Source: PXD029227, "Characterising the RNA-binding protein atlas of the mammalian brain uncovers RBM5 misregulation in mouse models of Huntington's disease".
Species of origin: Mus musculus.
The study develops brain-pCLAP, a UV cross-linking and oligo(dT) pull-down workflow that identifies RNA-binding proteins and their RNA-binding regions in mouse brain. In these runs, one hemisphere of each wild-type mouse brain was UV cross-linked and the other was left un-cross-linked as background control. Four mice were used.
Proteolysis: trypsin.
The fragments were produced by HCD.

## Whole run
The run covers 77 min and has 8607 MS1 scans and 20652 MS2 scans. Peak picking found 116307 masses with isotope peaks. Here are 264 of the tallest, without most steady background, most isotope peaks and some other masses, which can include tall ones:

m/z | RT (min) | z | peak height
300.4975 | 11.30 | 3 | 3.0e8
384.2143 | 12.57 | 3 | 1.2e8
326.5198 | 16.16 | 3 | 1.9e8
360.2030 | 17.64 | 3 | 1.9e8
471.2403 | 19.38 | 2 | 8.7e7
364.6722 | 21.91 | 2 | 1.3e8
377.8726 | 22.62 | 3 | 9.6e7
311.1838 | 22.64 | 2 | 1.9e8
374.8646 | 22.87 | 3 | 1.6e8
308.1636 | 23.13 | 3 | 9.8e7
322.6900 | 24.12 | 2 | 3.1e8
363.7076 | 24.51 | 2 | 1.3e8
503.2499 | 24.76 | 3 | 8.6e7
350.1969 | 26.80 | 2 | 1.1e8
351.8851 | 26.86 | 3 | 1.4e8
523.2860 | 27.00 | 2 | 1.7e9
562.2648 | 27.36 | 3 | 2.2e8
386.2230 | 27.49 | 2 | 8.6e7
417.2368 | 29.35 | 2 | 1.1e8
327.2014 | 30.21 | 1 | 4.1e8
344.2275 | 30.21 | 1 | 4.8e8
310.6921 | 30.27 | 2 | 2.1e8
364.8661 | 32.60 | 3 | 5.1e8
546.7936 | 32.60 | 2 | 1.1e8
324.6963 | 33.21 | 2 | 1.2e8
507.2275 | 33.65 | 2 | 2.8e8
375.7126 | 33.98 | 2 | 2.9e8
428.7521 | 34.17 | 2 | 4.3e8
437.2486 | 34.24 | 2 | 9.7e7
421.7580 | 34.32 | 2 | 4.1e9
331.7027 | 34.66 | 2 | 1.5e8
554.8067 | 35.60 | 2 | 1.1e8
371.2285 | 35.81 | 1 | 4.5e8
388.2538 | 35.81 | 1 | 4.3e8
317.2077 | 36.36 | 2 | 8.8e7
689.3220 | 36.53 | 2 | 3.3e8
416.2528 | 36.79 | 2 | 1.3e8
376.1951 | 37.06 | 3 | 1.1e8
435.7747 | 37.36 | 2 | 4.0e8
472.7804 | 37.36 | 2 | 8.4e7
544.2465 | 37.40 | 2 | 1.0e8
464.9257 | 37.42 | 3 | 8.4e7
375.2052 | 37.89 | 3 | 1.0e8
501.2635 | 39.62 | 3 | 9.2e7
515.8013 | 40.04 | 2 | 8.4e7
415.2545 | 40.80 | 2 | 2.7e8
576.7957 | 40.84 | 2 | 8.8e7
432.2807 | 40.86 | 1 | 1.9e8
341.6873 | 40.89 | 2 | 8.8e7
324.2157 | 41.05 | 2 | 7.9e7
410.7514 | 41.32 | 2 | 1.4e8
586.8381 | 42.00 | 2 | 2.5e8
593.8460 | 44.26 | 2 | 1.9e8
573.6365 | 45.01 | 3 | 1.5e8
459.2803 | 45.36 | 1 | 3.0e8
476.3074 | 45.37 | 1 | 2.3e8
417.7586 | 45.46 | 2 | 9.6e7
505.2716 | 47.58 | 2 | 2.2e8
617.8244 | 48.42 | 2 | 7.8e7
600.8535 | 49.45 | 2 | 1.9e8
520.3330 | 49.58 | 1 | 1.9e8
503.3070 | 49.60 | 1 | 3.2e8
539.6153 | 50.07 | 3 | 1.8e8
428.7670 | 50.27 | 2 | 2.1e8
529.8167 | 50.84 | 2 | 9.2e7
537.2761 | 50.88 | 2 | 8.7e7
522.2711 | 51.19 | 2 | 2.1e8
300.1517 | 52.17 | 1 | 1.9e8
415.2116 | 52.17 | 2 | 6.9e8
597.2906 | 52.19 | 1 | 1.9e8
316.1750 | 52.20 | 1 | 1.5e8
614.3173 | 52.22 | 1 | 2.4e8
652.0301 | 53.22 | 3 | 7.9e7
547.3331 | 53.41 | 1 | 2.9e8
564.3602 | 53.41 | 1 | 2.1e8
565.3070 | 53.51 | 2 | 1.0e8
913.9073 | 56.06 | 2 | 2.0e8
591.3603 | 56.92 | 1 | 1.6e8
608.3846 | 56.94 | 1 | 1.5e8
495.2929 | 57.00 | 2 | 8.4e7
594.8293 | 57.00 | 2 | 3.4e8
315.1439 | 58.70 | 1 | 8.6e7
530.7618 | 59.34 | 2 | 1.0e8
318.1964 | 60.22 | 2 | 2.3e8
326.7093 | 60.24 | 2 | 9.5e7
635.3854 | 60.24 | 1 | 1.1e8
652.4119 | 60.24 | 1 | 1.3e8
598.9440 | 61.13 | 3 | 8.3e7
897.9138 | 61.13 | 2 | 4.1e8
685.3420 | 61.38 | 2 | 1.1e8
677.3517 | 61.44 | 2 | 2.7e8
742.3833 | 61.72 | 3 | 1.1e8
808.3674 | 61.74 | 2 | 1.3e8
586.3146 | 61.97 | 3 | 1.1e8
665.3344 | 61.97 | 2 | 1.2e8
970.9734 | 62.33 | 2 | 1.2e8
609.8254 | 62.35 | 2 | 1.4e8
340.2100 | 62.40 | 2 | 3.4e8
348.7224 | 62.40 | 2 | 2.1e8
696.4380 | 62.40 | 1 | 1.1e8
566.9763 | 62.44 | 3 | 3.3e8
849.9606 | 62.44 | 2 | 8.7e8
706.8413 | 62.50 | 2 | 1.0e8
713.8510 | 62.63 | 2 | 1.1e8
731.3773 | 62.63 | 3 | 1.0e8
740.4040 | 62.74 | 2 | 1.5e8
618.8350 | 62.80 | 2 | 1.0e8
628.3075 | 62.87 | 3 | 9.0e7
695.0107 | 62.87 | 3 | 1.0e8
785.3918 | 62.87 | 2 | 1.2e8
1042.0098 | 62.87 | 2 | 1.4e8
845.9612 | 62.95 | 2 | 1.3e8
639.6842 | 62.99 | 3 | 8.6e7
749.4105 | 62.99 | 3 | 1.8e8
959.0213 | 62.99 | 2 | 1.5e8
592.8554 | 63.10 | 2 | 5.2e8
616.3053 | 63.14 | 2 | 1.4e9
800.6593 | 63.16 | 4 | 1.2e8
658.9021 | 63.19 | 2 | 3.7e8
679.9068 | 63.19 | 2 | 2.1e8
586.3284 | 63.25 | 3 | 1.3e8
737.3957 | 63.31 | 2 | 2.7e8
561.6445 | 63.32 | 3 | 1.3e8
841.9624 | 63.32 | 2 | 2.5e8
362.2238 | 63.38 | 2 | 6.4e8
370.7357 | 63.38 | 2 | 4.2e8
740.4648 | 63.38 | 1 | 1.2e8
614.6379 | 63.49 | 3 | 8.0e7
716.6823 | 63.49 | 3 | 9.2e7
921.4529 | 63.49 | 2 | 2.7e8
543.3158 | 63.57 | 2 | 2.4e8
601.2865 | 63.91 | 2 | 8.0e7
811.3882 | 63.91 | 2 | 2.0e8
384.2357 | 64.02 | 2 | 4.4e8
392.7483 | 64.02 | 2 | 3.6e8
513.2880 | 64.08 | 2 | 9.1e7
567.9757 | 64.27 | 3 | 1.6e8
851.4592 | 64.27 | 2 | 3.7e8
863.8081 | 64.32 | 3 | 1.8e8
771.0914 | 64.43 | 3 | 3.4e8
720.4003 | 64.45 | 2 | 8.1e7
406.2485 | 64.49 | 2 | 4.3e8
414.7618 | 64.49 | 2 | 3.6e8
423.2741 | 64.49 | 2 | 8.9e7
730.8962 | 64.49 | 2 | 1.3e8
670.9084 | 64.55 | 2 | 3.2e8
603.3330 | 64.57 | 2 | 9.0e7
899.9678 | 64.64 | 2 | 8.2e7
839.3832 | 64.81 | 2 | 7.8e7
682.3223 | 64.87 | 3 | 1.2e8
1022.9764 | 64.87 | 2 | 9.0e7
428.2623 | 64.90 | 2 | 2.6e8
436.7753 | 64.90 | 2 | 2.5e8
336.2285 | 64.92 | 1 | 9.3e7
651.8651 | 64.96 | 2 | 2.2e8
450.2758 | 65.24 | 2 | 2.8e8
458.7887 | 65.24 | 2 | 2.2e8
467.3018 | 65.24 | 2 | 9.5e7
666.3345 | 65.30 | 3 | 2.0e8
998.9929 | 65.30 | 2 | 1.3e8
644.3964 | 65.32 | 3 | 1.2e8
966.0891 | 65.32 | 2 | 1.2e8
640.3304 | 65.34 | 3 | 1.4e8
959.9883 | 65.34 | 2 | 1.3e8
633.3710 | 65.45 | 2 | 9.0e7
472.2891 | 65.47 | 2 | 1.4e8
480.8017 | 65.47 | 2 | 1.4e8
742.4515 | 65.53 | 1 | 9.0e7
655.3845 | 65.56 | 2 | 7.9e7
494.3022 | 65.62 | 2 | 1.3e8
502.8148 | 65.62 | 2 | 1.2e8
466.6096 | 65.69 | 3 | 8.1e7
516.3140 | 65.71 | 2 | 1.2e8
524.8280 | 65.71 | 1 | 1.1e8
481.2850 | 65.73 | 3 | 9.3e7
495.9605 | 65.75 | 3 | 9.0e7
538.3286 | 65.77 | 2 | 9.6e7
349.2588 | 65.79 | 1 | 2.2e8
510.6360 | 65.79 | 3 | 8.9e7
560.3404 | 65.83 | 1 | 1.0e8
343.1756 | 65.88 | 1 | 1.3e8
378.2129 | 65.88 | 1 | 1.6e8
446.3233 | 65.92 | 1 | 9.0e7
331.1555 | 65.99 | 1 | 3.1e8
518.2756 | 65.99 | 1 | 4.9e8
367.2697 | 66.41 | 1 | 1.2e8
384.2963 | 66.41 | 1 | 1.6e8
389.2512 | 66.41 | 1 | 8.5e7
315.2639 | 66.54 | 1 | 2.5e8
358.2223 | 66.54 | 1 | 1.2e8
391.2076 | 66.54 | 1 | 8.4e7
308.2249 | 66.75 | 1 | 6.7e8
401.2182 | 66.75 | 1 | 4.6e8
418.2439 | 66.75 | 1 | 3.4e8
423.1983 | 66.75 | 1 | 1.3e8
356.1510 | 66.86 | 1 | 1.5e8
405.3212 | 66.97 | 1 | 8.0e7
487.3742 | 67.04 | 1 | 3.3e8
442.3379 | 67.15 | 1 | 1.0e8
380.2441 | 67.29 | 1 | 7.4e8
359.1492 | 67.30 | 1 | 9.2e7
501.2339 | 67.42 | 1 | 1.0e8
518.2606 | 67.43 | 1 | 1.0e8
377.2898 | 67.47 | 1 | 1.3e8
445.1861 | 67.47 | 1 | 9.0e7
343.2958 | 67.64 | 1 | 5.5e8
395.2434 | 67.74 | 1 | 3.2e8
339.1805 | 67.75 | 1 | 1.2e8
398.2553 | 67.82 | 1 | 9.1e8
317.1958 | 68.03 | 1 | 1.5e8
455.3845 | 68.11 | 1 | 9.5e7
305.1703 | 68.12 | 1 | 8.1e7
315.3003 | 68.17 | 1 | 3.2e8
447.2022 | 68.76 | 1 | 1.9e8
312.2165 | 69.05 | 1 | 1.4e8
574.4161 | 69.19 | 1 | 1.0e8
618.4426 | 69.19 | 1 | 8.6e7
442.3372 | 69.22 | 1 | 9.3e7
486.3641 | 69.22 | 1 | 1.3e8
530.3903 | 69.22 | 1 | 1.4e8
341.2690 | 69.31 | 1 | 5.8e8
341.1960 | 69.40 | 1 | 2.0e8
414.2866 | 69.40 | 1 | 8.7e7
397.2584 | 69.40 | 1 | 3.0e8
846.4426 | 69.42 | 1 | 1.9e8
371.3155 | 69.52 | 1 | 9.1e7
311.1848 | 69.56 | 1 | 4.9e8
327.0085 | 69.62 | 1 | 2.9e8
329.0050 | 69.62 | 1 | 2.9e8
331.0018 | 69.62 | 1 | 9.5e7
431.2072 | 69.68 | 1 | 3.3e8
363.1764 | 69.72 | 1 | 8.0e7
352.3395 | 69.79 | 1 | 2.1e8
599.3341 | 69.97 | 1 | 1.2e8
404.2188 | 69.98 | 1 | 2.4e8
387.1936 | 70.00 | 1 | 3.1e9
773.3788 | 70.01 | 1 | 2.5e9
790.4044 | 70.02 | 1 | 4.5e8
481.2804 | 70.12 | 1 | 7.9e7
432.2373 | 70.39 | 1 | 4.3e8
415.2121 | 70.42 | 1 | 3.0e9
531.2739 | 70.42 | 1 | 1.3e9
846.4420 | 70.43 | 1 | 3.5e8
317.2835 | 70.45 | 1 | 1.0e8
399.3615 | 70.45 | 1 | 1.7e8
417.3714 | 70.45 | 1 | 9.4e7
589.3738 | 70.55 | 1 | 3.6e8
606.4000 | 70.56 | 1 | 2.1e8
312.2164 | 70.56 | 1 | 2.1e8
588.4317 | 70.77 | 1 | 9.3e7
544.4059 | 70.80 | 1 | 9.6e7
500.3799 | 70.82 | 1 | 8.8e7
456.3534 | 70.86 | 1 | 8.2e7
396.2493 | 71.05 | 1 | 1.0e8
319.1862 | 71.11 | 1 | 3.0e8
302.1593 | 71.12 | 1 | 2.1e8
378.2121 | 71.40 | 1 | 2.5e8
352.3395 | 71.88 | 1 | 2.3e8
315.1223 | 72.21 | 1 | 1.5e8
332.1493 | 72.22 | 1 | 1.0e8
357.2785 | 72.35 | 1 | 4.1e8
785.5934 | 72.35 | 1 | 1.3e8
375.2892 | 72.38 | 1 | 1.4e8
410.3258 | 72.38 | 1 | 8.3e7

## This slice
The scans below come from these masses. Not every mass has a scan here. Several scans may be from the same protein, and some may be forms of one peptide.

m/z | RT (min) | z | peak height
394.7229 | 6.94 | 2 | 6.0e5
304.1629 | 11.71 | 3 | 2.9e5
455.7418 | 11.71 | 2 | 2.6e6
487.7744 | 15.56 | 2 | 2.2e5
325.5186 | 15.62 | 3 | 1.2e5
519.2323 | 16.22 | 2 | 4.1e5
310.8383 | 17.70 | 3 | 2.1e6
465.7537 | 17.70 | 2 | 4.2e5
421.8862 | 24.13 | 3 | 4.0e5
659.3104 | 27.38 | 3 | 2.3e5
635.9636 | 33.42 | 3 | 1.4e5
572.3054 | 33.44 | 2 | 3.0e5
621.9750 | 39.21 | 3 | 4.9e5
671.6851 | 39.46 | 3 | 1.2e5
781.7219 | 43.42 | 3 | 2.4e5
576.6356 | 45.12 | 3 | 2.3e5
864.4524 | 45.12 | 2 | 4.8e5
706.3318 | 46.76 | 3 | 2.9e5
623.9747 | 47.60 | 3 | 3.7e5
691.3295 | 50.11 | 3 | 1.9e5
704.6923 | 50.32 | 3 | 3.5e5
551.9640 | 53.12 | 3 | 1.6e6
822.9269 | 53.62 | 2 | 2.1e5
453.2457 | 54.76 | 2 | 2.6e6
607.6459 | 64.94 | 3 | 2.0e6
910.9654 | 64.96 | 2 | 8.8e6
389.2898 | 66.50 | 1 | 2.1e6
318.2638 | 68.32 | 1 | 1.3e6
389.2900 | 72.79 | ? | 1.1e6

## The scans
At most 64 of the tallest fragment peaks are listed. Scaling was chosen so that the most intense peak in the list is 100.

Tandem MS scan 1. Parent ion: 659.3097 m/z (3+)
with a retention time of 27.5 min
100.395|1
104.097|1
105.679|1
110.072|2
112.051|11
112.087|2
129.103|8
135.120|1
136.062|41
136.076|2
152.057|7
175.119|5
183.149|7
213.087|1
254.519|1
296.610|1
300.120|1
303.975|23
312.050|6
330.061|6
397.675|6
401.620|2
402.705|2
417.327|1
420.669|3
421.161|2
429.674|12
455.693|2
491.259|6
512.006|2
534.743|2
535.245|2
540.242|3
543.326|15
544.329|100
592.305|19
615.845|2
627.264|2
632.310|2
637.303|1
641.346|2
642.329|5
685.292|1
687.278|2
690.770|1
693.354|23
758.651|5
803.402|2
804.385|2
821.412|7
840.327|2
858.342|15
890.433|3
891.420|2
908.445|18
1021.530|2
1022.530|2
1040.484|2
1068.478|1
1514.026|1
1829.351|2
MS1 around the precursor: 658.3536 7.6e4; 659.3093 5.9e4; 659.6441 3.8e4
What each peak is: 110.072 imm H, 112.087 imm R-NH3, 175.119 y1, 420.669 b8-H2O++, 421.161 b8-NH3++, 429.674 b8++, 491.259 y4, 534.743 b10++, 535.245 b10++ iso1, 540.242 b5, 592.305 y5, 687.278 b6, 693.354 y6, 803.402 y7-H2O, 804.385 y7-NH3, 821.412 y7, 840.327 b8-H2O, 858.342 b8, 890.433 y8-H2O, 891.420 y8-NH3, 908.445 y8, 1021.530 y9, 1022.530 y9 iso1, 1040.484 a10, 1068.478 b10
Possible sequences: {"DSSHLM(+15.99)NGPISQTTSQTR": "99%"}
Protein: La-related protein 4B (Larp4b, Q6A0A2)

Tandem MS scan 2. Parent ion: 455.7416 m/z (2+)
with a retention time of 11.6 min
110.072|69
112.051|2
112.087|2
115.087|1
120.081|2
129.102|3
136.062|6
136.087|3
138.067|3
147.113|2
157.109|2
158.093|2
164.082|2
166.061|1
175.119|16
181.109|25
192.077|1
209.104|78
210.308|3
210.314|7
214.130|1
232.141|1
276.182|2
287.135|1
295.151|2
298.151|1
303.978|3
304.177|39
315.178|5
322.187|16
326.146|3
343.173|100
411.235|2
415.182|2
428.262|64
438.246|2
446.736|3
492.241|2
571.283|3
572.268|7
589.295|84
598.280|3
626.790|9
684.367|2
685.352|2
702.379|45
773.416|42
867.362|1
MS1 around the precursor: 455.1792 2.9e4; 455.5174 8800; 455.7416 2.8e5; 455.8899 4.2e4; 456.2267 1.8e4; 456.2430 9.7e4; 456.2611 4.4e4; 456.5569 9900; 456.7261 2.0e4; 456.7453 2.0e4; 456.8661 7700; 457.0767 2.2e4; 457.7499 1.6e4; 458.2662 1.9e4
What each peak is: 110.072 imm H, 112.087 imm R-NH3, 157.109 y1-H2O, 158.093 y1-NH3, 175.119 y1, 181.109 a2, 209.104 b2, 287.135 y2-NH3, 295.151 y5++, 304.177 b3-H2O, 322.187 b3, 415.182 int. PSTE, 446.736 precursor-H2O++, 492.241 y4, 571.283 y5-H2O, 572.268 y5-NH3, 589.295 y5, 684.367 y6-H2O, 685.352 y6-NH3, 702.379 y6, 773.416 y7
Possible sequences: {"HAIPSTER": "99%"}
Protein: La-related protein 4B (Larp4b, Q6A0A2)

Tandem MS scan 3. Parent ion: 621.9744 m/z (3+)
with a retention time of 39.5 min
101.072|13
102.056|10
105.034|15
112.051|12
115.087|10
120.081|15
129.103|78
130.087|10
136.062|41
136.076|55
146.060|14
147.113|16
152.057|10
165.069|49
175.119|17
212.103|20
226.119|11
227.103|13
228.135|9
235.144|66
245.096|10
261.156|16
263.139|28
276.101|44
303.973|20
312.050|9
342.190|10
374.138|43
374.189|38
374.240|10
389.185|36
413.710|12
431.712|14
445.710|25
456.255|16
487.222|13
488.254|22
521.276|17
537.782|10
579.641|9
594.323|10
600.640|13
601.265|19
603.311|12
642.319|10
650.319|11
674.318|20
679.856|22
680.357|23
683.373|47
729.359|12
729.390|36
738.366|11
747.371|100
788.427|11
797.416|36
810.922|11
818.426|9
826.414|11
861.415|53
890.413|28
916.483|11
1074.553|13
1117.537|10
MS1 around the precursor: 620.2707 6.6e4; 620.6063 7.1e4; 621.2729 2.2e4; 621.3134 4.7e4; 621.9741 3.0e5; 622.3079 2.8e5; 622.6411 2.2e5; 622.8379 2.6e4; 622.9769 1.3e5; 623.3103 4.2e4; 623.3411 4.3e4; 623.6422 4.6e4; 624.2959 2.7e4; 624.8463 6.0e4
What each peak is: 101.072 imm Q, 102.056 imm E, 129.103 y1-H2O, 130.087 y1-NH3, 147.113 y1, 261.156 y2, 342.190 y6-CH4SO++, 374.138 int. PEM(+15.99), 374.189 y6++, 374.240 y3, 389.185 int. KPM(+31.99), 445.710 b7++, 487.222 int. PEM(+15.99)L, 521.276 y4, 600.640 precursor-CH4SO+++, 601.265 int. PEM(+15.99)LN, 650.319 y5, 683.373 y6-CH4SO, 729.359 y6-H2O, 747.371 y6, 797.416 y7-CH4SO, 861.415 y7, 890.413 b7, 1117.537 b9
Possible sequences: {"MQLKPM(+31.99)EINPEM(+15.99)LNK": "55%", "M(+31.99)QLKPMEINPEM(+15.99)LNK": "30%"}
Protein: Ubiquitin carboxyl-terminal hydrolase isozyme L1 (Uchl1, Q9R0P9)

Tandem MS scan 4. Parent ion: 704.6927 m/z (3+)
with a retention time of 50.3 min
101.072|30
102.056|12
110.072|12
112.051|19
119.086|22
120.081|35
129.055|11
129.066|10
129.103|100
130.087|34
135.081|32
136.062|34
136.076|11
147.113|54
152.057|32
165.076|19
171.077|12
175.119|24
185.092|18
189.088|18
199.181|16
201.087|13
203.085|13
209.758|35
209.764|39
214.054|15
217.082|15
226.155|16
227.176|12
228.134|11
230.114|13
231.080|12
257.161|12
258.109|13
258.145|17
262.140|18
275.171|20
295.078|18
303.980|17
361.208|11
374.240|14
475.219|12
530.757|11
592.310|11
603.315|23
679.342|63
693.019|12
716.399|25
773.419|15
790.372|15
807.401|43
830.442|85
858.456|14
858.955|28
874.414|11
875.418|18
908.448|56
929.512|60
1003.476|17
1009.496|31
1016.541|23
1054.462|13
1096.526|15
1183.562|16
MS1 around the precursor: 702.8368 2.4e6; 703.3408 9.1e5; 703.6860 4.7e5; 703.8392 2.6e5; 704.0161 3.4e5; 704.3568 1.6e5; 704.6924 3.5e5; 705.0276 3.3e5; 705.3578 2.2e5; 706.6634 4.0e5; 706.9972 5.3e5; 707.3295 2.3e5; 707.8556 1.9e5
What each peak is: 101.072 imm Q, 102.056 imm E, 120.081 imm F, 129.103 y1-H2O, 130.087 y1-NH3, 147.113 y1, 171.077 int. ST-H2O, 189.088 int. ST, 226.155 b2, 228.134 int. VQ, 230.114 int. TQ, 257.161 y2-H2O, 258.145 y2-NH3, 275.171 y2, 374.240 y3, 475.219 int. PTEF, 592.310 y4, 603.315 b5, 679.342 y5, 716.399 b6, 773.419 b7, 790.372 y6-NH3, 807.401 y6, 830.442 b8, 908.448 y7, 929.512 b9, 1009.496 y8, 1016.541 b10, 1096.526 y9, 1183.562 y10
Possible sequences: {"KPTEFIGGVSSTTQSW(+31.99)VQK": "90%"}
Protein: Band 4.1-like protein 3 (Epb41l3, Q9WV92)

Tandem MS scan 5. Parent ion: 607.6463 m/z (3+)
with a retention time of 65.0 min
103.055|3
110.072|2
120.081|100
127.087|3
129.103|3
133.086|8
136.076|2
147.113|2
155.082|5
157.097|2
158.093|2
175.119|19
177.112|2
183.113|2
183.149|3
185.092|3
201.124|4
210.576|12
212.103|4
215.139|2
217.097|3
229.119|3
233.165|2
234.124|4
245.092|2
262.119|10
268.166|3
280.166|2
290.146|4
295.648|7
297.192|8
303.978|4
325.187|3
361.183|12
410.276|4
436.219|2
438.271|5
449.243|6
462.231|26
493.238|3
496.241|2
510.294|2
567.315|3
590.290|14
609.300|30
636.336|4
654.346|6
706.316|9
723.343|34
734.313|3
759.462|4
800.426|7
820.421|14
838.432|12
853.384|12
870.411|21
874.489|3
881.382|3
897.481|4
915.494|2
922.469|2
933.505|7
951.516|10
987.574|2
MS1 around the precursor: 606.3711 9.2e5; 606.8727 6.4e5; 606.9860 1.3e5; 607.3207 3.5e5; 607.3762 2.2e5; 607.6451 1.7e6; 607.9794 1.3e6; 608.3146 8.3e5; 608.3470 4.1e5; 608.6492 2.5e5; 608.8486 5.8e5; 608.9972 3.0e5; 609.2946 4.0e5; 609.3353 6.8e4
What each peak is: 120.081 imm F, 127.087 a2, 155.082 b2, 157.097 int. SP-CO, 158.093 y1-NH3, 175.119 y1, 183.113 int. SI-H2O, 185.092 int. SP, 201.124 int. SI, 212.103 b3, 234.124 int. FN-CO, 262.119 int. FN, 268.166 int. PGL, 290.146 y2, 297.192 a4, 325.187 b4, 361.183 y3, 410.276 a5, 438.271 b5, 462.231 y4, 510.294 int. PGLLE, 567.315 b6, 609.300 y5, 636.336 b7-H2O, 654.346 b7, 706.316 y6-NH3, 723.343 y6, 820.421 b9-H2O, 838.432 b9, 853.384 y7-NH3, 870.411 y7, 933.505 b10-H2O, 951.516 b10
Possible sequences: {"GPGLLESPSIFNFTADR": "99%"}
Protein: La-related protein 4B (Larp4b, Q6A0A2)

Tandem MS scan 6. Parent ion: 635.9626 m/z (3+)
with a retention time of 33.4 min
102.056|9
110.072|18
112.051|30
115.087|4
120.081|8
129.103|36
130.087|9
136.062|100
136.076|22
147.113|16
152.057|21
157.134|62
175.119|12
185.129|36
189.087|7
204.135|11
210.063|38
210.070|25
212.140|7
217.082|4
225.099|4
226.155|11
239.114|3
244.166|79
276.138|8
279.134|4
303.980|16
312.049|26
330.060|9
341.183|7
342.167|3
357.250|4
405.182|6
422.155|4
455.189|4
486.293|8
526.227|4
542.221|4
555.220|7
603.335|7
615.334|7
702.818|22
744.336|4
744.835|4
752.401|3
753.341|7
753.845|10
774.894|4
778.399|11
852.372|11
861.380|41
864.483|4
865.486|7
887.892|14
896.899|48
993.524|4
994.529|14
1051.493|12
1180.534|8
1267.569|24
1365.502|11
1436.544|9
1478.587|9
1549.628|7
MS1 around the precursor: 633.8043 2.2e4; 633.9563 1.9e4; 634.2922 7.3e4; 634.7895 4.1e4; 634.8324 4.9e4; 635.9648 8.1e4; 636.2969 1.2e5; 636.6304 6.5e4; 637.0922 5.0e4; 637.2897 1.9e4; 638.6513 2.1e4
What each peak is: 102.056 imm E, 110.072 imm H, 129.103 y1-H2O, 130.087 y1-NH3, 136.076 imm Y, 147.113 y1, 157.134 a2, 185.129 b2, 189.087 int. SE-CO, 217.082 int. SE, 225.099 int. HS, 226.155 y2-H2O, 239.114 int. TH, 244.166 y2, 357.250 y3, 422.155 int. EYE, 455.189 int. SETH, 486.293 y4, 615.334 y5, 702.818 y12++, 744.336 y13-H2O++, 744.835 y13-NH3++, 753.341 y13++, 753.845 y13++ iso1, 778.399 y6, 852.372 y15-H2O++, 861.380 y15++, 887.892 y16-H2O++, 896.899 y16++, 1051.493 y9, 1180.534 y10, 1267.569 y11, 1549.628 b14
Possible sequences: {"IASETHSEGSEYEELPK": "99%"}
Protein: Proline-rich coiled-coil 2B (Prrc2b, F8WHT3)

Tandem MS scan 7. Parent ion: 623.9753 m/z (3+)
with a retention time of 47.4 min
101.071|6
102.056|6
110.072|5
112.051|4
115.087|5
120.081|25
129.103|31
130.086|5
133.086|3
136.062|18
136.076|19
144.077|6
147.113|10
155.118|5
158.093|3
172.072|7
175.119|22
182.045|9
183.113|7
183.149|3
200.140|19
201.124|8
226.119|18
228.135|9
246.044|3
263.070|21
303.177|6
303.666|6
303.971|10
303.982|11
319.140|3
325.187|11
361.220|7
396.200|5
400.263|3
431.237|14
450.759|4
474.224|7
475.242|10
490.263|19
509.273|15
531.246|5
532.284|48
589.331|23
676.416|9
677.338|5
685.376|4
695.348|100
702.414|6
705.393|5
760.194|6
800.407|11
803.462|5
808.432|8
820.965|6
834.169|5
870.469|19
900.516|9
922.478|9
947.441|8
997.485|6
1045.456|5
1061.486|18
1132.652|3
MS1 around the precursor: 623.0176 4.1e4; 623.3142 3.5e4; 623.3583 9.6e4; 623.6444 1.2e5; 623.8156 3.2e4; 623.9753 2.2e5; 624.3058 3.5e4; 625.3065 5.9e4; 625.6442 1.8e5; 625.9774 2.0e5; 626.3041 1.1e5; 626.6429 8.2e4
What each peak is: 101.071 imm Q, 120.081 imm F, 136.076 imm Y, 144.077 a2, 158.093 y1-NH3, 172.072 b2, 175.119 y1, 200.140 int. NL-CO, 228.135 int. NL, 263.070 int. DM(+15.99), 303.177 y2, 319.140 b3, 431.237 y3, 474.224 b8++, 475.242 b4, 531.246 b9++, 532.284 y4, 677.338 y5-H2O, 685.376 b6, 695.348 y5, 800.407 b7, 808.432 y6, 922.478 y7, 947.441 b8, 997.485 b9-CH4SO, 1061.486 b9
Possible sequences: {"NGFRPLDM(+15.99)NLYTQQR isolated at M+1": "99%"}
Protein: La-related protein 4B (Larp4b, Q6A0A2)

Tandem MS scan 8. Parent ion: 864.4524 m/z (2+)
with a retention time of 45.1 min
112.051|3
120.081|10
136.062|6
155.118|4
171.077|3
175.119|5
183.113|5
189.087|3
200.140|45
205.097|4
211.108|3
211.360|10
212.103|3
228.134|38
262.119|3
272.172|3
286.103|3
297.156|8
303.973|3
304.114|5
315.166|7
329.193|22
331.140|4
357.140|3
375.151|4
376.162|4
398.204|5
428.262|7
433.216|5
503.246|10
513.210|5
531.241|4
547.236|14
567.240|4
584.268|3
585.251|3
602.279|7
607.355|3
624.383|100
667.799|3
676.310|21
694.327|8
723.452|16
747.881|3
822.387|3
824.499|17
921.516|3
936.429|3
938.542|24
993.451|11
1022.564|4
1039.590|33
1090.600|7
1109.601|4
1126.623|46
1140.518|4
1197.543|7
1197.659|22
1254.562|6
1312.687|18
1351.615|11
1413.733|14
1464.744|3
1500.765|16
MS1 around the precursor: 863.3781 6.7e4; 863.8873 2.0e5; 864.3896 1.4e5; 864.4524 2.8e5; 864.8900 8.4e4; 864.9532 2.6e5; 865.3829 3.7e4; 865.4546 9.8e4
What each peak is: 171.077 int. ST-H2O, 175.119 y1, 189.087 int. ST, 200.140 a2, 211.108 b2-NH3, 228.134 b2, 272.172 y2, 286.103 int. STD-H2O, 297.156 b3-H2O, 304.114 int. STD, 315.166 b3, 329.193 y3, 375.151 int. STDA, 398.204 b4-H2O, 428.262 y4, 503.246 a5, 531.241 b5, 584.268 b6-H2O, 585.251 b6-NH3, 602.279 b6, 607.355 y6-NH3, 624.383 y6, 723.452 y7, 824.499 y8, 921.516 y9-NH3, 938.542 y9, 1022.564 y10-NH3, 1039.590 y10, 1109.601 y11-NH3, 1126.623 y11, 1197.659 y12, 1312.687 y13, 1413.733 y14, 1500.765 y15
Possible sequences: {"NLSTDASTNTVPVVGPR": "99%"}
Protein: La-related protein 4B (Larp4b, Q6A0A2)
Likely interfering peptide: FGGNPGGFGNQGGFGNSR (2+, m/z 863.89): 205.097 b2, 262.119 b3, 376.162 b4, 433.216 y4, 694.327 y7, 822.387 y8, 936.429 y9, 993.451 y10, 1140.518 y11, 1197.543 y12, 1254.562 y13, 1351.615 y14

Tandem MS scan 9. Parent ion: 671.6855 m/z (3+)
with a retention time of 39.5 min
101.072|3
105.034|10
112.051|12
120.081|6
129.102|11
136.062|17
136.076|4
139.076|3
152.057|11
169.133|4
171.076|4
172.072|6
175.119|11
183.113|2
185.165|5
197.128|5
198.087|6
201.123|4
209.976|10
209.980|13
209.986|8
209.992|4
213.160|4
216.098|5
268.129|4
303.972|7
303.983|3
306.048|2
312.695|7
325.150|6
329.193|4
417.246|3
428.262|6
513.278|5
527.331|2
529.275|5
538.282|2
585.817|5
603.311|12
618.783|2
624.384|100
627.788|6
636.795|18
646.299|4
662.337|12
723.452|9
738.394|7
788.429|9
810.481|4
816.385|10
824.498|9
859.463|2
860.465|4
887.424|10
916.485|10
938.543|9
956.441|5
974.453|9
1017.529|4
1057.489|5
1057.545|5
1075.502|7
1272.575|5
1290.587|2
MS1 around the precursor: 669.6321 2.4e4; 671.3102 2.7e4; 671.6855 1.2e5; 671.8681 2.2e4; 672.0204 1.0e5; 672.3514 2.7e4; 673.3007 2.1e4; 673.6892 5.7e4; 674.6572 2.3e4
Against scan 8, this peptide measures about 285.14 Da heavier. Recurring here: that scan's y1, y3, y4, y6, y7, y8 and y9. Shifted by that mass: that scan's b2 to 513.278 (b4 here), b5 to 816.385 (b7 here), b6 to 887.424 (b8 here).
What each peak is: 169.133 int. VP-CO, 175.119 y1, 183.113 int. LS-H2O, 197.128 int. VP, 198.087 int. TN-H2O, 201.123 int. LS, 216.098 int. TN, 312.695 y6++, 329.193 y3, 428.262 y4, 513.278 b4, 527.331 y5, 624.384 y6, 636.795 b12-H2O++, 723.452 y7, 816.385 b7, 824.498 y8, 887.424 b8, 938.543 y9, 956.441 b9-H2O, 974.453 b9, 1057.489 b10-H2O, 1075.502 b10, 1272.575 b12-H2O, 1290.587 b12
Possible sequences: {"ERNLSTDASTNTVPVVGPR": "99%"}
Protein: La-related protein 4B (Larp4b, Q6A0A2)

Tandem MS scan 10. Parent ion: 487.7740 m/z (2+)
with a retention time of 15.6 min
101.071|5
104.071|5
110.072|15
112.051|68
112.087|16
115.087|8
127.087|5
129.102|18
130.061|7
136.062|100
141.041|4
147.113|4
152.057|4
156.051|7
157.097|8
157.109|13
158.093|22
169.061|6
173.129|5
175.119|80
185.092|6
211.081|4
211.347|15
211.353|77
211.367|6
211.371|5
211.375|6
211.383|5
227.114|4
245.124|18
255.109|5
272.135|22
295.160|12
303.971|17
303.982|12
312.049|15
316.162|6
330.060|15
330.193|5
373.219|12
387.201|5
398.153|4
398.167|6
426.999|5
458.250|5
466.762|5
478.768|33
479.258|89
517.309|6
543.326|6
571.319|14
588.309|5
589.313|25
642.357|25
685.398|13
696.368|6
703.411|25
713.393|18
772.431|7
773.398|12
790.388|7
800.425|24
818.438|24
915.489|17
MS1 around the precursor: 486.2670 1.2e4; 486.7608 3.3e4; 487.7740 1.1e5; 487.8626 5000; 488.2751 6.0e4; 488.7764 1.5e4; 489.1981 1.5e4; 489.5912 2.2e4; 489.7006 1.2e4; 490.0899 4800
What each peak is: 112.087 imm R-NH3, 157.109 y1-H2O, 158.093 y1-NH3, 175.119 y1, 245.124 y2-NH3, 255.109 b2-NH3, 272.135 b2, 316.162 y3-NH3, 387.201 y4-NH3, 478.768 precursor-H2O++, 479.258 precursor-NH3++, 517.309 y5, 543.326 a5, 571.319 b5, 642.357 b6, 685.398 y7-H2O, 696.368 b7-NH3, 703.411 y7, 713.393 b7, 772.431 a8, 800.425 b8, 818.438 y8
Possible sequences: {"RDSVLAASR": "99%"}
Protein: Inositol 1,4,5-trisphosphate-gated calcium channel ITPR1 (Itpr1, P11881)

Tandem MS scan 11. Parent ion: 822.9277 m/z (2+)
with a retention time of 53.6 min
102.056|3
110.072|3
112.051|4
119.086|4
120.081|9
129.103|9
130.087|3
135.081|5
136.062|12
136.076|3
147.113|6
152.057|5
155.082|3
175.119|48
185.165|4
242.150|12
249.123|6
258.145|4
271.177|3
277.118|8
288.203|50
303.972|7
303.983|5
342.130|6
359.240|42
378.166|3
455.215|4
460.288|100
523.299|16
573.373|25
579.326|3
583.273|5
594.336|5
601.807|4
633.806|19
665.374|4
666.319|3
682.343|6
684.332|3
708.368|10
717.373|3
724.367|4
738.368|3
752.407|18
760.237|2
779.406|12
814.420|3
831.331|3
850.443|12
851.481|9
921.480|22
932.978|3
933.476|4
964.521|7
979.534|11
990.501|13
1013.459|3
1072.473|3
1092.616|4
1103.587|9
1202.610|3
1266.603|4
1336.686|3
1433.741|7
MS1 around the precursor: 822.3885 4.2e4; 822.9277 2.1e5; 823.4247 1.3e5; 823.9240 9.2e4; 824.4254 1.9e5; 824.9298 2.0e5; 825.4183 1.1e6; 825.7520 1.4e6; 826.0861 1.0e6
What each peak is: 102.056 imm E, 110.072 imm H, 175.119 y1, 242.150 b2, 271.177 y2-NH3, 288.203 y2, 359.240 y3, 460.288 y4, 573.373 y5, 579.326 b5, 708.368 b6, 724.367 y6, 779.406 b7, 850.443 b8, 921.480 b9, 1072.473 b10
Possible sequences: {"LQISHEAAAC(+47.98)ITALR": "90%"}
Protein: a variant or close relative of ATP-dependent RNA helicase A (Dhx9, O70133)

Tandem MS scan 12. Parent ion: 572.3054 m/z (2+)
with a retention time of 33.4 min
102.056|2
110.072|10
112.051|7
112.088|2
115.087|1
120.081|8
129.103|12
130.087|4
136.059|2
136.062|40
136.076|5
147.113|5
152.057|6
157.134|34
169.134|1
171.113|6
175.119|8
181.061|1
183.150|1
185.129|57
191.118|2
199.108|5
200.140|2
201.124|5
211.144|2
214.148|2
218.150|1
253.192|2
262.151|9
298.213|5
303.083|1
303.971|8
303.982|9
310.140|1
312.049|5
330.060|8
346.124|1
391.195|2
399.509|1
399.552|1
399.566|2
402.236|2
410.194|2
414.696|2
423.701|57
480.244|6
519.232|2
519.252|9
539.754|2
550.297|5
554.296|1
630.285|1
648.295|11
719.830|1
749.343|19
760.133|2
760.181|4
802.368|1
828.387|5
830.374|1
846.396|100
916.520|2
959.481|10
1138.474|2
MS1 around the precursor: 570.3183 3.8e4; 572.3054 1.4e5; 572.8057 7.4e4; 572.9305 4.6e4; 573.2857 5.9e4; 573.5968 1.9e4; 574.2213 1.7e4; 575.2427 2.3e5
What each peak is: 102.056 imm E, 112.088 imm R-NH3, 157.134 a2, 171.113 int. PT-CO, 175.119 y1, 183.150 int. LP-CO, 185.129 b2, 199.108 int. PT, 211.144 int. LP, 262.151 y2, 298.213 b3, 391.195 y3, 414.696 y7-H2O++, 423.701 y7++, 480.244 y8++, 519.252 y4, 630.285 y5-H2O, 648.295 y5, 749.343 y6, 828.387 y7-H2O, 846.396 y7, 959.481 y8
Possible sequences: {"ALLPTEQESR": "99%"}
Protein: PHD finger protein 24 (Phf24, Q80TL4)

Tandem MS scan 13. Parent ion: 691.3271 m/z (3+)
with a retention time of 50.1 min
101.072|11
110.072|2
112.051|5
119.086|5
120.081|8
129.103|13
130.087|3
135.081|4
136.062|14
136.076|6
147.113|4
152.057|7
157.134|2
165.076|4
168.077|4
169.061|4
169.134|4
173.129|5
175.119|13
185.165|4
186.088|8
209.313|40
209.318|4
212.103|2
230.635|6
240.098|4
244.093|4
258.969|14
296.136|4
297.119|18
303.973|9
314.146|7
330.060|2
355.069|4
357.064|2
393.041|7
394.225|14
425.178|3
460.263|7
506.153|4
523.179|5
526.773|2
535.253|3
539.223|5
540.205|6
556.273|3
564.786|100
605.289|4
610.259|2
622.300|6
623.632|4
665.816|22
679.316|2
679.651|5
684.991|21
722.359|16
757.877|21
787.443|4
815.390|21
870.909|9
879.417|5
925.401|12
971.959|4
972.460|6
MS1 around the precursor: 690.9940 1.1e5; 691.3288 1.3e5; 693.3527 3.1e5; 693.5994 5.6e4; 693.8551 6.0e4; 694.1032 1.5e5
What each peak is: 101.072 a1, 168.077 b2-H2O, 169.061 b2-NH3, 175.119 y1, 186.088 b2, 230.635 y3++, 244.093 int. QD, 296.136 b3-H2O, 297.119 b3-NH3, 314.146 b3, 394.225 y6++, 425.178 b4-NH3, 460.263 y3, 539.223 b5-H2O, 540.205 b5-NH3, 556.273 y9-NH3++, 564.786 y9++, 610.259 b6-H2O, 622.300 y10++, 665.816 y11++, 684.991 precursor-H2O+++, 722.359 y12++, 757.877 y13++, 787.443 y6, 815.390 y14++, 870.909 y15-NH3++, 879.417 y15++, 925.401 b9-H2O, 971.959 y17++, 972.460 y17++ iso1
Possible sequences: {"QGQQDALSDPEDVLDRER isolated at M+1": "99%"}
Protein: Zinc finger RNA binding protein 2 (Zfr2, E9Q5M4)

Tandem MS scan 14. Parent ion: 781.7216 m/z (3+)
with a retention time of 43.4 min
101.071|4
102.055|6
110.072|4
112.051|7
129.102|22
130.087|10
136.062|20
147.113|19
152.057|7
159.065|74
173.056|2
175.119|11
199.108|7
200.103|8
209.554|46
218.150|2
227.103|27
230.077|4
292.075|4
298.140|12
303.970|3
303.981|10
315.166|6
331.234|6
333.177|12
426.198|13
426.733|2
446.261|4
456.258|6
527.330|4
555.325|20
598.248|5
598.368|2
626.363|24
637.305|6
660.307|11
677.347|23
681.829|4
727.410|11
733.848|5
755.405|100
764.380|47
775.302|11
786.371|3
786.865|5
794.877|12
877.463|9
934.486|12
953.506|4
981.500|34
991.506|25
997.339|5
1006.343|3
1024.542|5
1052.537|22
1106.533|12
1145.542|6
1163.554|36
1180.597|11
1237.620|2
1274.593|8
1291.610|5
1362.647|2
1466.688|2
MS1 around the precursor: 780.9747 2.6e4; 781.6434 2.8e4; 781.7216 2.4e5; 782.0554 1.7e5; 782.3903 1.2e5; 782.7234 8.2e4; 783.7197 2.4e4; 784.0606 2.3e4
What each peak is: 101.071 imm Q, 102.055 imm E, 129.102 y1-H2O, 130.087 y1-NH3, 147.113 y1, 173.056 int. GD, 199.108 int. EP-CO, 200.103 int. AQ, 227.103 int. EP, 230.077 int. GDG, 298.140 int. AEP, 315.166 y3-H2O, 333.177 y3, 426.198 int. PEAQ, 426.733 b8++, 446.261 y4, 456.258 b4, 527.330 a5, 555.325 b5, 598.248 int. PEAQGD, 598.368 a6, 626.363 b6, 637.305 y14-H2O++, 677.347 y7, 681.829 y15++, 727.410 a7, 733.848 b15++, 755.405 b7, 764.380 y8, 786.371 y17-NH3++, 794.877 y17++, 877.463 y9, 934.486 y10, 953.506 a9, 981.500 b9, 991.506 y11, 1024.542 a10, 1052.537 b10, 1106.533 y12, 1145.542 y13-H2O, 1163.554 y13, 1180.597 b11, 1237.620 b12, 1274.593 y14-NH3, 1291.610 y14, 1362.647 y15, 1466.688 b15
Possible sequences: {"REGLVAEPEAQGDGGLSGSSLGEK": "99%"}
Protein: Proline-rich coiled-coil 2B (Prrc2b, F8WHT3)

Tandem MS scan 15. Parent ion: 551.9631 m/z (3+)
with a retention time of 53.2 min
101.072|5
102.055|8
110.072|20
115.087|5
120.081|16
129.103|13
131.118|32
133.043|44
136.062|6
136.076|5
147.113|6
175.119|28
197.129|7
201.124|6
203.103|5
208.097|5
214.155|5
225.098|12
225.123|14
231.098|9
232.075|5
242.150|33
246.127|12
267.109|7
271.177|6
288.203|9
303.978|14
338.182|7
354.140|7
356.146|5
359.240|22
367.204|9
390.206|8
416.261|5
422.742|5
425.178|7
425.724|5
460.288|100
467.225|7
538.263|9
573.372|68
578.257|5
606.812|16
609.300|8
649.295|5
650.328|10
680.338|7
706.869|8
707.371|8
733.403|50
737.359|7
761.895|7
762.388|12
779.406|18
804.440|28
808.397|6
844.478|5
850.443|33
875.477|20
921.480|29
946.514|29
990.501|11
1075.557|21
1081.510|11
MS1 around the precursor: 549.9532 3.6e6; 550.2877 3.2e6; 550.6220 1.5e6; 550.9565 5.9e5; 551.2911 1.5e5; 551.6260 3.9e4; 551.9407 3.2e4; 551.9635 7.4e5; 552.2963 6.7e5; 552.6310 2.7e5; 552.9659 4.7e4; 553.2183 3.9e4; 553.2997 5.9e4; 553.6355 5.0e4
Compared with scan 11, this peptide measures about 9.03 Da heavier. The peaks in common include that scan's b7, b8, b9, y1, y2, y3, y4 and y5. Shifted by that mass: scan 11's b10 to 1081.510, y6 to 733.403.
What each peak is: 101.072 imm Q, 102.055 imm E, 110.072 imm H, 133.043 imm C(cam), 175.119 y1, 201.124 int. IS, 214.155 a2, 225.098 int. SH, 225.123 b2-NH3, 232.075 int. AC(+57.02), 242.150 b2, 267.109 int. HE, 271.177 y2-NH3, 288.203 y2, 338.182 int. ISH, 354.140 int. SHE, 359.240 y3, 367.204 y6++, 390.206 b7++, 425.178 int. SHEA, 425.724 b8++, 460.288 y4, 467.225 int. ISHE, 573.372 y5, 606.812 y11++, 650.328 y12++, 706.869 y13++, 707.371 y13++ iso1, 733.403 y6, 761.895 y14-H2O++, 779.406 b7, 804.440 y7, 850.443 b8, 875.477 y8, 921.480 b9, 946.514 y9, 1075.557 y10, 1081.510 b10
Possible sequences: {"LQISHEAAAC(+57.02)ITALR": "99%"}
Protein: a variant or close relative of ATP-dependent RNA helicase A (Dhx9, O70133)

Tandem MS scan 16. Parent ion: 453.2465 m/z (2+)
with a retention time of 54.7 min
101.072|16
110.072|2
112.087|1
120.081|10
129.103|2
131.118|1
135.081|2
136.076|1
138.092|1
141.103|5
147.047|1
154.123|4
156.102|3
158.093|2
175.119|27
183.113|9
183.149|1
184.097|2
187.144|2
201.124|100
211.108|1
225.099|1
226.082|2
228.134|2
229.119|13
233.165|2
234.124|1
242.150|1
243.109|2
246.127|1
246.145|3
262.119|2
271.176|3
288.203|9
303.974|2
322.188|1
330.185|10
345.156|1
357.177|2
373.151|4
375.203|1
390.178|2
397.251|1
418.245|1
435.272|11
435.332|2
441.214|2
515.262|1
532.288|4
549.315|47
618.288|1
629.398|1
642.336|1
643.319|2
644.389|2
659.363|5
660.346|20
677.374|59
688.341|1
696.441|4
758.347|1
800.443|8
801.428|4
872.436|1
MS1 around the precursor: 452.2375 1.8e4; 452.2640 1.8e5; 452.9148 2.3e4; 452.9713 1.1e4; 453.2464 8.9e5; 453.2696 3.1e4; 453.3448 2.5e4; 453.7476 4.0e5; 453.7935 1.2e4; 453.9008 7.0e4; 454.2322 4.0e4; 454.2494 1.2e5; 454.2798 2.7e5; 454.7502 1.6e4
What each peak is: 101.072 imm Q, 112.087 imm R-NH3, 120.081 imm F, 158.093 y1-NH3, 175.119 y1, 201.124 a2, 211.108 b2-H2O, 229.119 b2, 234.124 int. NF-CO, 242.150 int. LQ, 243.109 int. QN, 262.119 int. NF, 271.176 y2-NH3, 288.203 y2, 357.177 b3, 375.203 int. NFL, 390.178 int. QNF, 418.245 y3-NH3, 435.272 y3, 532.288 y4-NH3, 549.315 y4, 618.288 b5, 660.346 y5-NH3, 677.374 y5
Possible sequences: {"DLQNFLR": "99%"}
Protein: Inositol 1,4,5-trisphosphate-gated calcium channel ITPR1 (Itpr1, P11881) (or a close relative)

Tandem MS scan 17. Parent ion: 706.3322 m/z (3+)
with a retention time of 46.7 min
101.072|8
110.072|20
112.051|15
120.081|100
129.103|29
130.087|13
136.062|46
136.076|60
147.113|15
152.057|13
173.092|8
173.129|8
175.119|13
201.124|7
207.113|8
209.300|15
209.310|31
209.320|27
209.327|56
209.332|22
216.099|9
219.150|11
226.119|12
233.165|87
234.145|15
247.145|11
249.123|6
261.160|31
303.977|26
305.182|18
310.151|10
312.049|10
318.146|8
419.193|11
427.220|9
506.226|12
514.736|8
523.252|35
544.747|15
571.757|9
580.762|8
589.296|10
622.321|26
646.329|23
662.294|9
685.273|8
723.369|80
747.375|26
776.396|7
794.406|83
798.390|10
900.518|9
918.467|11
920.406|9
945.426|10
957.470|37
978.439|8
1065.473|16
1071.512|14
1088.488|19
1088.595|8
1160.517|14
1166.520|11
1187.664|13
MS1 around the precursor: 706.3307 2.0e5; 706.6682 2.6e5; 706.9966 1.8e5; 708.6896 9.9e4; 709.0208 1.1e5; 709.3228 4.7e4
What each peak is: 110.072 imm H, 120.081 imm F, 129.103 y1-H2O, 130.087 y1-NH3, 136.076 imm Y, 147.113 y1, 173.092 int. TA, 173.129 int. TV-CO, 201.124 int. TV, 216.099 int. TN, 233.165 a2, 234.145 y2, 249.123 int. FT, 261.160 b2, 305.182 y3, 310.151 int. TAH, 318.146 int. VW(+31.99), 419.193 int. TVW(+31.99), 506.226 y4-NH3, 514.736 b9-H2O++, 523.252 y4, 571.757 b10-H2O++, 580.762 b10++, 622.321 y5, 662.294 b11++, 723.369 y6, 776.396 y7-H2O, 794.406 y7, 798.390 b7, 920.406 y16-NH3++, 945.426 b8, 957.470 y8, 1071.512 y9, 1160.517 b10
Possible sequences: {"LFTAHNNM(+15.99)TNYATVW(+31.99)ASK": "90%"}
Protein: ATP-dependent RNA helicase A (Dhx9, O70133)

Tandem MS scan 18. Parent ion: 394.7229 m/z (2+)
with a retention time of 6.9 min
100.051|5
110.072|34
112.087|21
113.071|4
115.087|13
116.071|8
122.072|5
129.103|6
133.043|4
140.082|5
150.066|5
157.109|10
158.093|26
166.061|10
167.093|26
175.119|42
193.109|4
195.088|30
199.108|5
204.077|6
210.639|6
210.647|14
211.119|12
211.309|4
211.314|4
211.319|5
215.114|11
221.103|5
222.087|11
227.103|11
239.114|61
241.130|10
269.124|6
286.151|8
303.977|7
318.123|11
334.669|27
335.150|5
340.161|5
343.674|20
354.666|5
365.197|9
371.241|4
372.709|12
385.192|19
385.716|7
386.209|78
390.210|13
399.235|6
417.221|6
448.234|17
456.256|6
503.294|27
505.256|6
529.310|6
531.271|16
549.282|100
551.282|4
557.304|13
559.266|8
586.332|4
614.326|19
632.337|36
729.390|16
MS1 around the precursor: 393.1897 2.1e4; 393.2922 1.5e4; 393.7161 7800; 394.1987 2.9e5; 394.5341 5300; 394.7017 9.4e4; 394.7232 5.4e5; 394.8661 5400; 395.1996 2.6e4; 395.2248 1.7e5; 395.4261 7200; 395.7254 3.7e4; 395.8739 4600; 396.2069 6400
What each peak is: 112.087 imm R-NH3, 157.109 y1-H2O, 158.093 y1-NH3, 175.119 y1, 215.114 y2-NH3, 269.124 b2-NH3, 286.151 b2, 371.241 a3, 385.716 precursor-H2O++, 386.209 precursor-NH3++, 390.210 y4, 399.235 b3, 456.256 b4, 503.294 y5, 529.310 a5, 557.304 b5, 586.332 a6, 614.326 b6, 632.337 y6
Possible sequences: {"REIGTGR": "99%"}
Protein: La-related protein 4B (Larp4b, Q6A0A2)

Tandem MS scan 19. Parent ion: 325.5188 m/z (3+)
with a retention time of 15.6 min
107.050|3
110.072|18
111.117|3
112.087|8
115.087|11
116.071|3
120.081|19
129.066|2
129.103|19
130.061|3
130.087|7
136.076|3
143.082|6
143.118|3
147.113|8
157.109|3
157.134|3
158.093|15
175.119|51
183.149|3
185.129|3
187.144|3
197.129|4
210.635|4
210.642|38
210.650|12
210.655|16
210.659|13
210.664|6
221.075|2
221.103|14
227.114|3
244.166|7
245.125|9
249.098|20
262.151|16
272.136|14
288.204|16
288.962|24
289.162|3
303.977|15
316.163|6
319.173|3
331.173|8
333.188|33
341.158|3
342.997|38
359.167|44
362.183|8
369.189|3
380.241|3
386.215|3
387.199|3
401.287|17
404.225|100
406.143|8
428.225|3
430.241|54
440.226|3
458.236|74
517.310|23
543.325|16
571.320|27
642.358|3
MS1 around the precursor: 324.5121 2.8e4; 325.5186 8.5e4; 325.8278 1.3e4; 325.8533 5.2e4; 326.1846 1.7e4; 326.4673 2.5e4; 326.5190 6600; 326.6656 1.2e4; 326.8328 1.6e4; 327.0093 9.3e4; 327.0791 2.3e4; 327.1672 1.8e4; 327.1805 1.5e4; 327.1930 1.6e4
Same neutral mass as scan 10, at another charge and at about the same time. The peaks in common include scan 10's b2, b5, b6, y1 and y5.
What each peak is: 112.087 imm R-NH3, 115.087 int. AA-CO, 143.082 int. AA, 157.109 y1-H2O, 157.134 int. LA-CO, 158.093 y1-NH3, 175.119 y1, 185.129 int. LA, 245.125 y2-NH3, 262.151 y2, 272.136 b2, 316.163 y3-NH3, 331.173 a3, 333.188 y3, 341.158 b3-H2O, 359.167 b3, 386.215 y4-H2O, 387.199 y4-NH3, 404.225 y4, 430.241 a4, 440.226 b4-H2O, 458.236 b4, 517.310 y5, 543.325 a5, 571.320 b5, 642.358 b6
Possible sequences: {"RDSVLAASR": "99%"}
Protein: Inositol 1,4,5-trisphosphate-gated calcium channel ITPR1 (Itpr1, P11881)

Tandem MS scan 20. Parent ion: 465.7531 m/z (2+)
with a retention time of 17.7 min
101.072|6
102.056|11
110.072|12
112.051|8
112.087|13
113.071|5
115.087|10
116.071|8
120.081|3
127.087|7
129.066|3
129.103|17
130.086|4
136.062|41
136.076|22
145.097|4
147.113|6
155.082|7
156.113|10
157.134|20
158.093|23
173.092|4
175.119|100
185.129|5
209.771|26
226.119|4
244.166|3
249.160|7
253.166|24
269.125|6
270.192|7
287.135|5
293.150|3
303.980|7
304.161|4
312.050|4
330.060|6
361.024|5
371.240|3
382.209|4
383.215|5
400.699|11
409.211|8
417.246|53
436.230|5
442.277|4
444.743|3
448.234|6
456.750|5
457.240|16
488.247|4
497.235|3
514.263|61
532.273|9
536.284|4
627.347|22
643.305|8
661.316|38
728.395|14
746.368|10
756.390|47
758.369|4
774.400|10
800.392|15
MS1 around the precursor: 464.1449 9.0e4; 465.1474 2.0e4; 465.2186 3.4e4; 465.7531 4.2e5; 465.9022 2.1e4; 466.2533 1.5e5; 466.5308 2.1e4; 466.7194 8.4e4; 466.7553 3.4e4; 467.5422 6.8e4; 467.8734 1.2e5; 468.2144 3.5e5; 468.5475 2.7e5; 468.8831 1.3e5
What each peak is: 102.056 imm E, 112.087 imm R-NH3, 158.093 y1-NH3, 175.119 y1, 253.166 b2-NH3, 270.192 b2, 287.135 y2-NH3, 304.161 y2, 371.240 a3, 382.209 b3-NH3, 400.699 y6-NH3++, 409.211 y6++, 417.246 y3, 456.750 precursor-H2O++, 457.240 precursor-NH3++, 497.235 b4-NH3, 514.263 b4, 532.273 y4, 627.347 b5, 643.305 y5-H2O, 661.316 y5, 728.395 a6, 756.390 b6, 800.392 y6-NH3
Possible sequences: {"LREDLER": "90%"}
Protein: Small ribosomal subunit protein uS13 (Rps18, P62270)

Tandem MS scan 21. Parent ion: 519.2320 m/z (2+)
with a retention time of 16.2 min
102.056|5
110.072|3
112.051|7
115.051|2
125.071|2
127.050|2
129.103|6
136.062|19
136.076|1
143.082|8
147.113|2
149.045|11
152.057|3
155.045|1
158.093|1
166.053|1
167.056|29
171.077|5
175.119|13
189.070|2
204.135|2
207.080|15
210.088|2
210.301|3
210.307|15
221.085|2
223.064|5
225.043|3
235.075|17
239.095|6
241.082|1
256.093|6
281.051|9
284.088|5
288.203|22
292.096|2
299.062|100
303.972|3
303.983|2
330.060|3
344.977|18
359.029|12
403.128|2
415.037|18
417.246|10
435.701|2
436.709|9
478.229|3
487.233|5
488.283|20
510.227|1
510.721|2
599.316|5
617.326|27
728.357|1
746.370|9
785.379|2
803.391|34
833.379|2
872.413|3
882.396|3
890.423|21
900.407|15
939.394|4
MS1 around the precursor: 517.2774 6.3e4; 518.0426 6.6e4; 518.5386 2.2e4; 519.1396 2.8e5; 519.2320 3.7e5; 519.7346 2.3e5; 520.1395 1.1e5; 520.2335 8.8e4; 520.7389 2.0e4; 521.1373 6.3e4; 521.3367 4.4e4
What each peak is: 102.056 imm E, 158.093 y1-NH3, 171.077 b2-CH4SO, 175.119 y1, 207.080 a2, 235.075 b2, 288.203 y2, 292.096 b3, 403.128 b4-H2O, 417.246 y3, 436.709 y8-H2O++, 487.233 precursor-CH4SO++, 488.283 y4, 510.227 precursor-H2O++, 510.721 precursor-NH3++, 599.316 y5-H2O, 617.326 y5, 728.357 y6-H2O, 746.370 y6, 785.379 y7-H2O, 803.391 y7, 872.413 y8-H2O, 890.423 y8
Possible sequences: {"M(+15.99)SGEEAEIR": "99%"}
Protein: ATP-dependent RNA helicase A (Dhx9, O70133)

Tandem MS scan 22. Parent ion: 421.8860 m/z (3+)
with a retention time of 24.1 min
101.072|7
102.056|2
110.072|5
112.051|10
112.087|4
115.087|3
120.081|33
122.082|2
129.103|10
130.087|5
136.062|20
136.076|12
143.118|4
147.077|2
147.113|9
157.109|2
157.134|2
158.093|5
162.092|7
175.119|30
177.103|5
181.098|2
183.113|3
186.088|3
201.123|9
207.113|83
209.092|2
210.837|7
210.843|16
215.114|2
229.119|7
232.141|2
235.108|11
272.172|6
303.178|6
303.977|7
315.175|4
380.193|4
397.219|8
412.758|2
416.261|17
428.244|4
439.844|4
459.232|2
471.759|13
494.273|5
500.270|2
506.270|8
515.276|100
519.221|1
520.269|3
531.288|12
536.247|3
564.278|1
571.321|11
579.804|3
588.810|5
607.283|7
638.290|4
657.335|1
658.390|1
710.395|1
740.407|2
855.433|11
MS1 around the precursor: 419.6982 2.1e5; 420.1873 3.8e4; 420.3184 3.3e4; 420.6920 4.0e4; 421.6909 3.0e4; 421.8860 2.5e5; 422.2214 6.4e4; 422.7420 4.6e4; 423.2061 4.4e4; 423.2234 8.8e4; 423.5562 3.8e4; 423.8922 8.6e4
What each peak is: 101.072 imm Q, 112.087 imm R-NH3, 120.081 imm F, 157.109 y1-H2O, 158.093 y1-NH3, 175.119 y1, 181.098 y3++, 207.113 a2, 235.108 b2, 428.244 y7++, 459.232 int. SSQR, 471.759 y8++, 506.270 y9-H2O++, 515.276 y9++, 519.221 b5-H2O, 571.321 y5, 579.804 y10-H2O++, 588.810 y10++, 710.395 y6-NH3
Possible sequences: {"SFSSQRPLADR": "99%"}
Protein: Proline-rich coiled-coil 2B (Prrc2b, F8WHT3)

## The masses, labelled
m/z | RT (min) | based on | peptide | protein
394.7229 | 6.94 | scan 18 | REIGTGR | Larp4b
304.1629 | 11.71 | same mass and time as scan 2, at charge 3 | HAIPSTER | Larp4b
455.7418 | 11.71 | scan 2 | HAIPSTER | Larp4b
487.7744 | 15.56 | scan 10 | RDSVLAASR | Itpr1
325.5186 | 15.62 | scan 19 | RDSVLAASR | Itpr1
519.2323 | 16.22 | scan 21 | M(+15.99)SGEEAEIR | Dhx9
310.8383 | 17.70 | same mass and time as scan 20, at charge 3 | LREDLER | Rps18
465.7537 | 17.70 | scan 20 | LREDLER | Rps18
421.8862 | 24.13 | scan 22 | SFSSQRPLADR | Prrc2b
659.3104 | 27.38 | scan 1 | DSSHLM(+15.99)NGPISQTTSQTR | Larp4b
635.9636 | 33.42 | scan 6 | IASETHSEGSEYEELPK | Prrc2b
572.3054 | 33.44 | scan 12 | ALLPTEQESR | Phf24
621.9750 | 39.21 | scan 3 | MQLKPM(+31.99)EINPEM(+15.99)LNK (site uncertain) | Uchl1
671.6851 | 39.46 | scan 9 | ERNLSTDASTNTVPVVGPR | Larp4b
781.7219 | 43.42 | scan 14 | REGLVAEPEAQGDGGLSGSSLGEK | Prrc2b
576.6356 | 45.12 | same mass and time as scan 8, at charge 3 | NLSTDASTNTVPVVGPR | Larp4b
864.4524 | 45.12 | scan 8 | NLSTDASTNTVPVVGPR | Larp4b
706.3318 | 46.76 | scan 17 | LFTAHNNM(+15.99)TNYATVW(+31.99)ASK | Dhx9
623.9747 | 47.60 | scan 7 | NGFRPLDM(+15.99)NLYTQQR isolated at M+1 | Larp4b
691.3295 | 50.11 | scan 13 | QGQQDALSDPEDVLDRER isolated at M+1 | Zfr2
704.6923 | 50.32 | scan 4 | KPTEFIGGVSSTTQSW(+31.99)VQK | Epb41l3
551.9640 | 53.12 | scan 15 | LQISHEAAAC(+57.02)ITALR | a variant or close relative of Dhx9
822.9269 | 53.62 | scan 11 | LQISHEAAAC(+47.98)ITALR | a variant or close relative of Dhx9
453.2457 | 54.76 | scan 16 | DLQNFLR | Itpr1 (or a close relative)
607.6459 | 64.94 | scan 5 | GPGLLESPSIFNFTADR | Larp4b
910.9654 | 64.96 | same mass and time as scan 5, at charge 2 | GPGLLESPSIFNFTADR | Larp4b
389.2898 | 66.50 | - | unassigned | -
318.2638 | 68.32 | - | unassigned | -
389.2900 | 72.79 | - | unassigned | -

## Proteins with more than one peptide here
- Scans 1, 2, 5, 7, 8, 9 and 18: 7 peptides of La-related protein 4B (Larp4b, Q6A0A2). These scans cover residues 23-40, 324-338, 422-446, 475-481 and 566-584 of its 741 residues.
- Scans 6, 14 and 22: 3 peptides of Proline-rich coiled-coil 2B (Prrc2b, F8WHT3). These scans cover residues 1145-1161, 1400-1423 and 1430-1440 of its 2230 residues.
- Scans 10, 16 and 19: 2 peptides of Inositol 1,4,5-trisphosphate-gated calcium channel ITPR1 (Itpr1, P11881). These scans cover residues 1586-1594 and 1982-1988 of its 2749 residues. 1 of the peptides could also come from a close relative.
- Scans 11, 15, 17 and 21: 3 peptides of ATP-dependent RNA helicase A (Dhx9, O70133) or of its close relatives.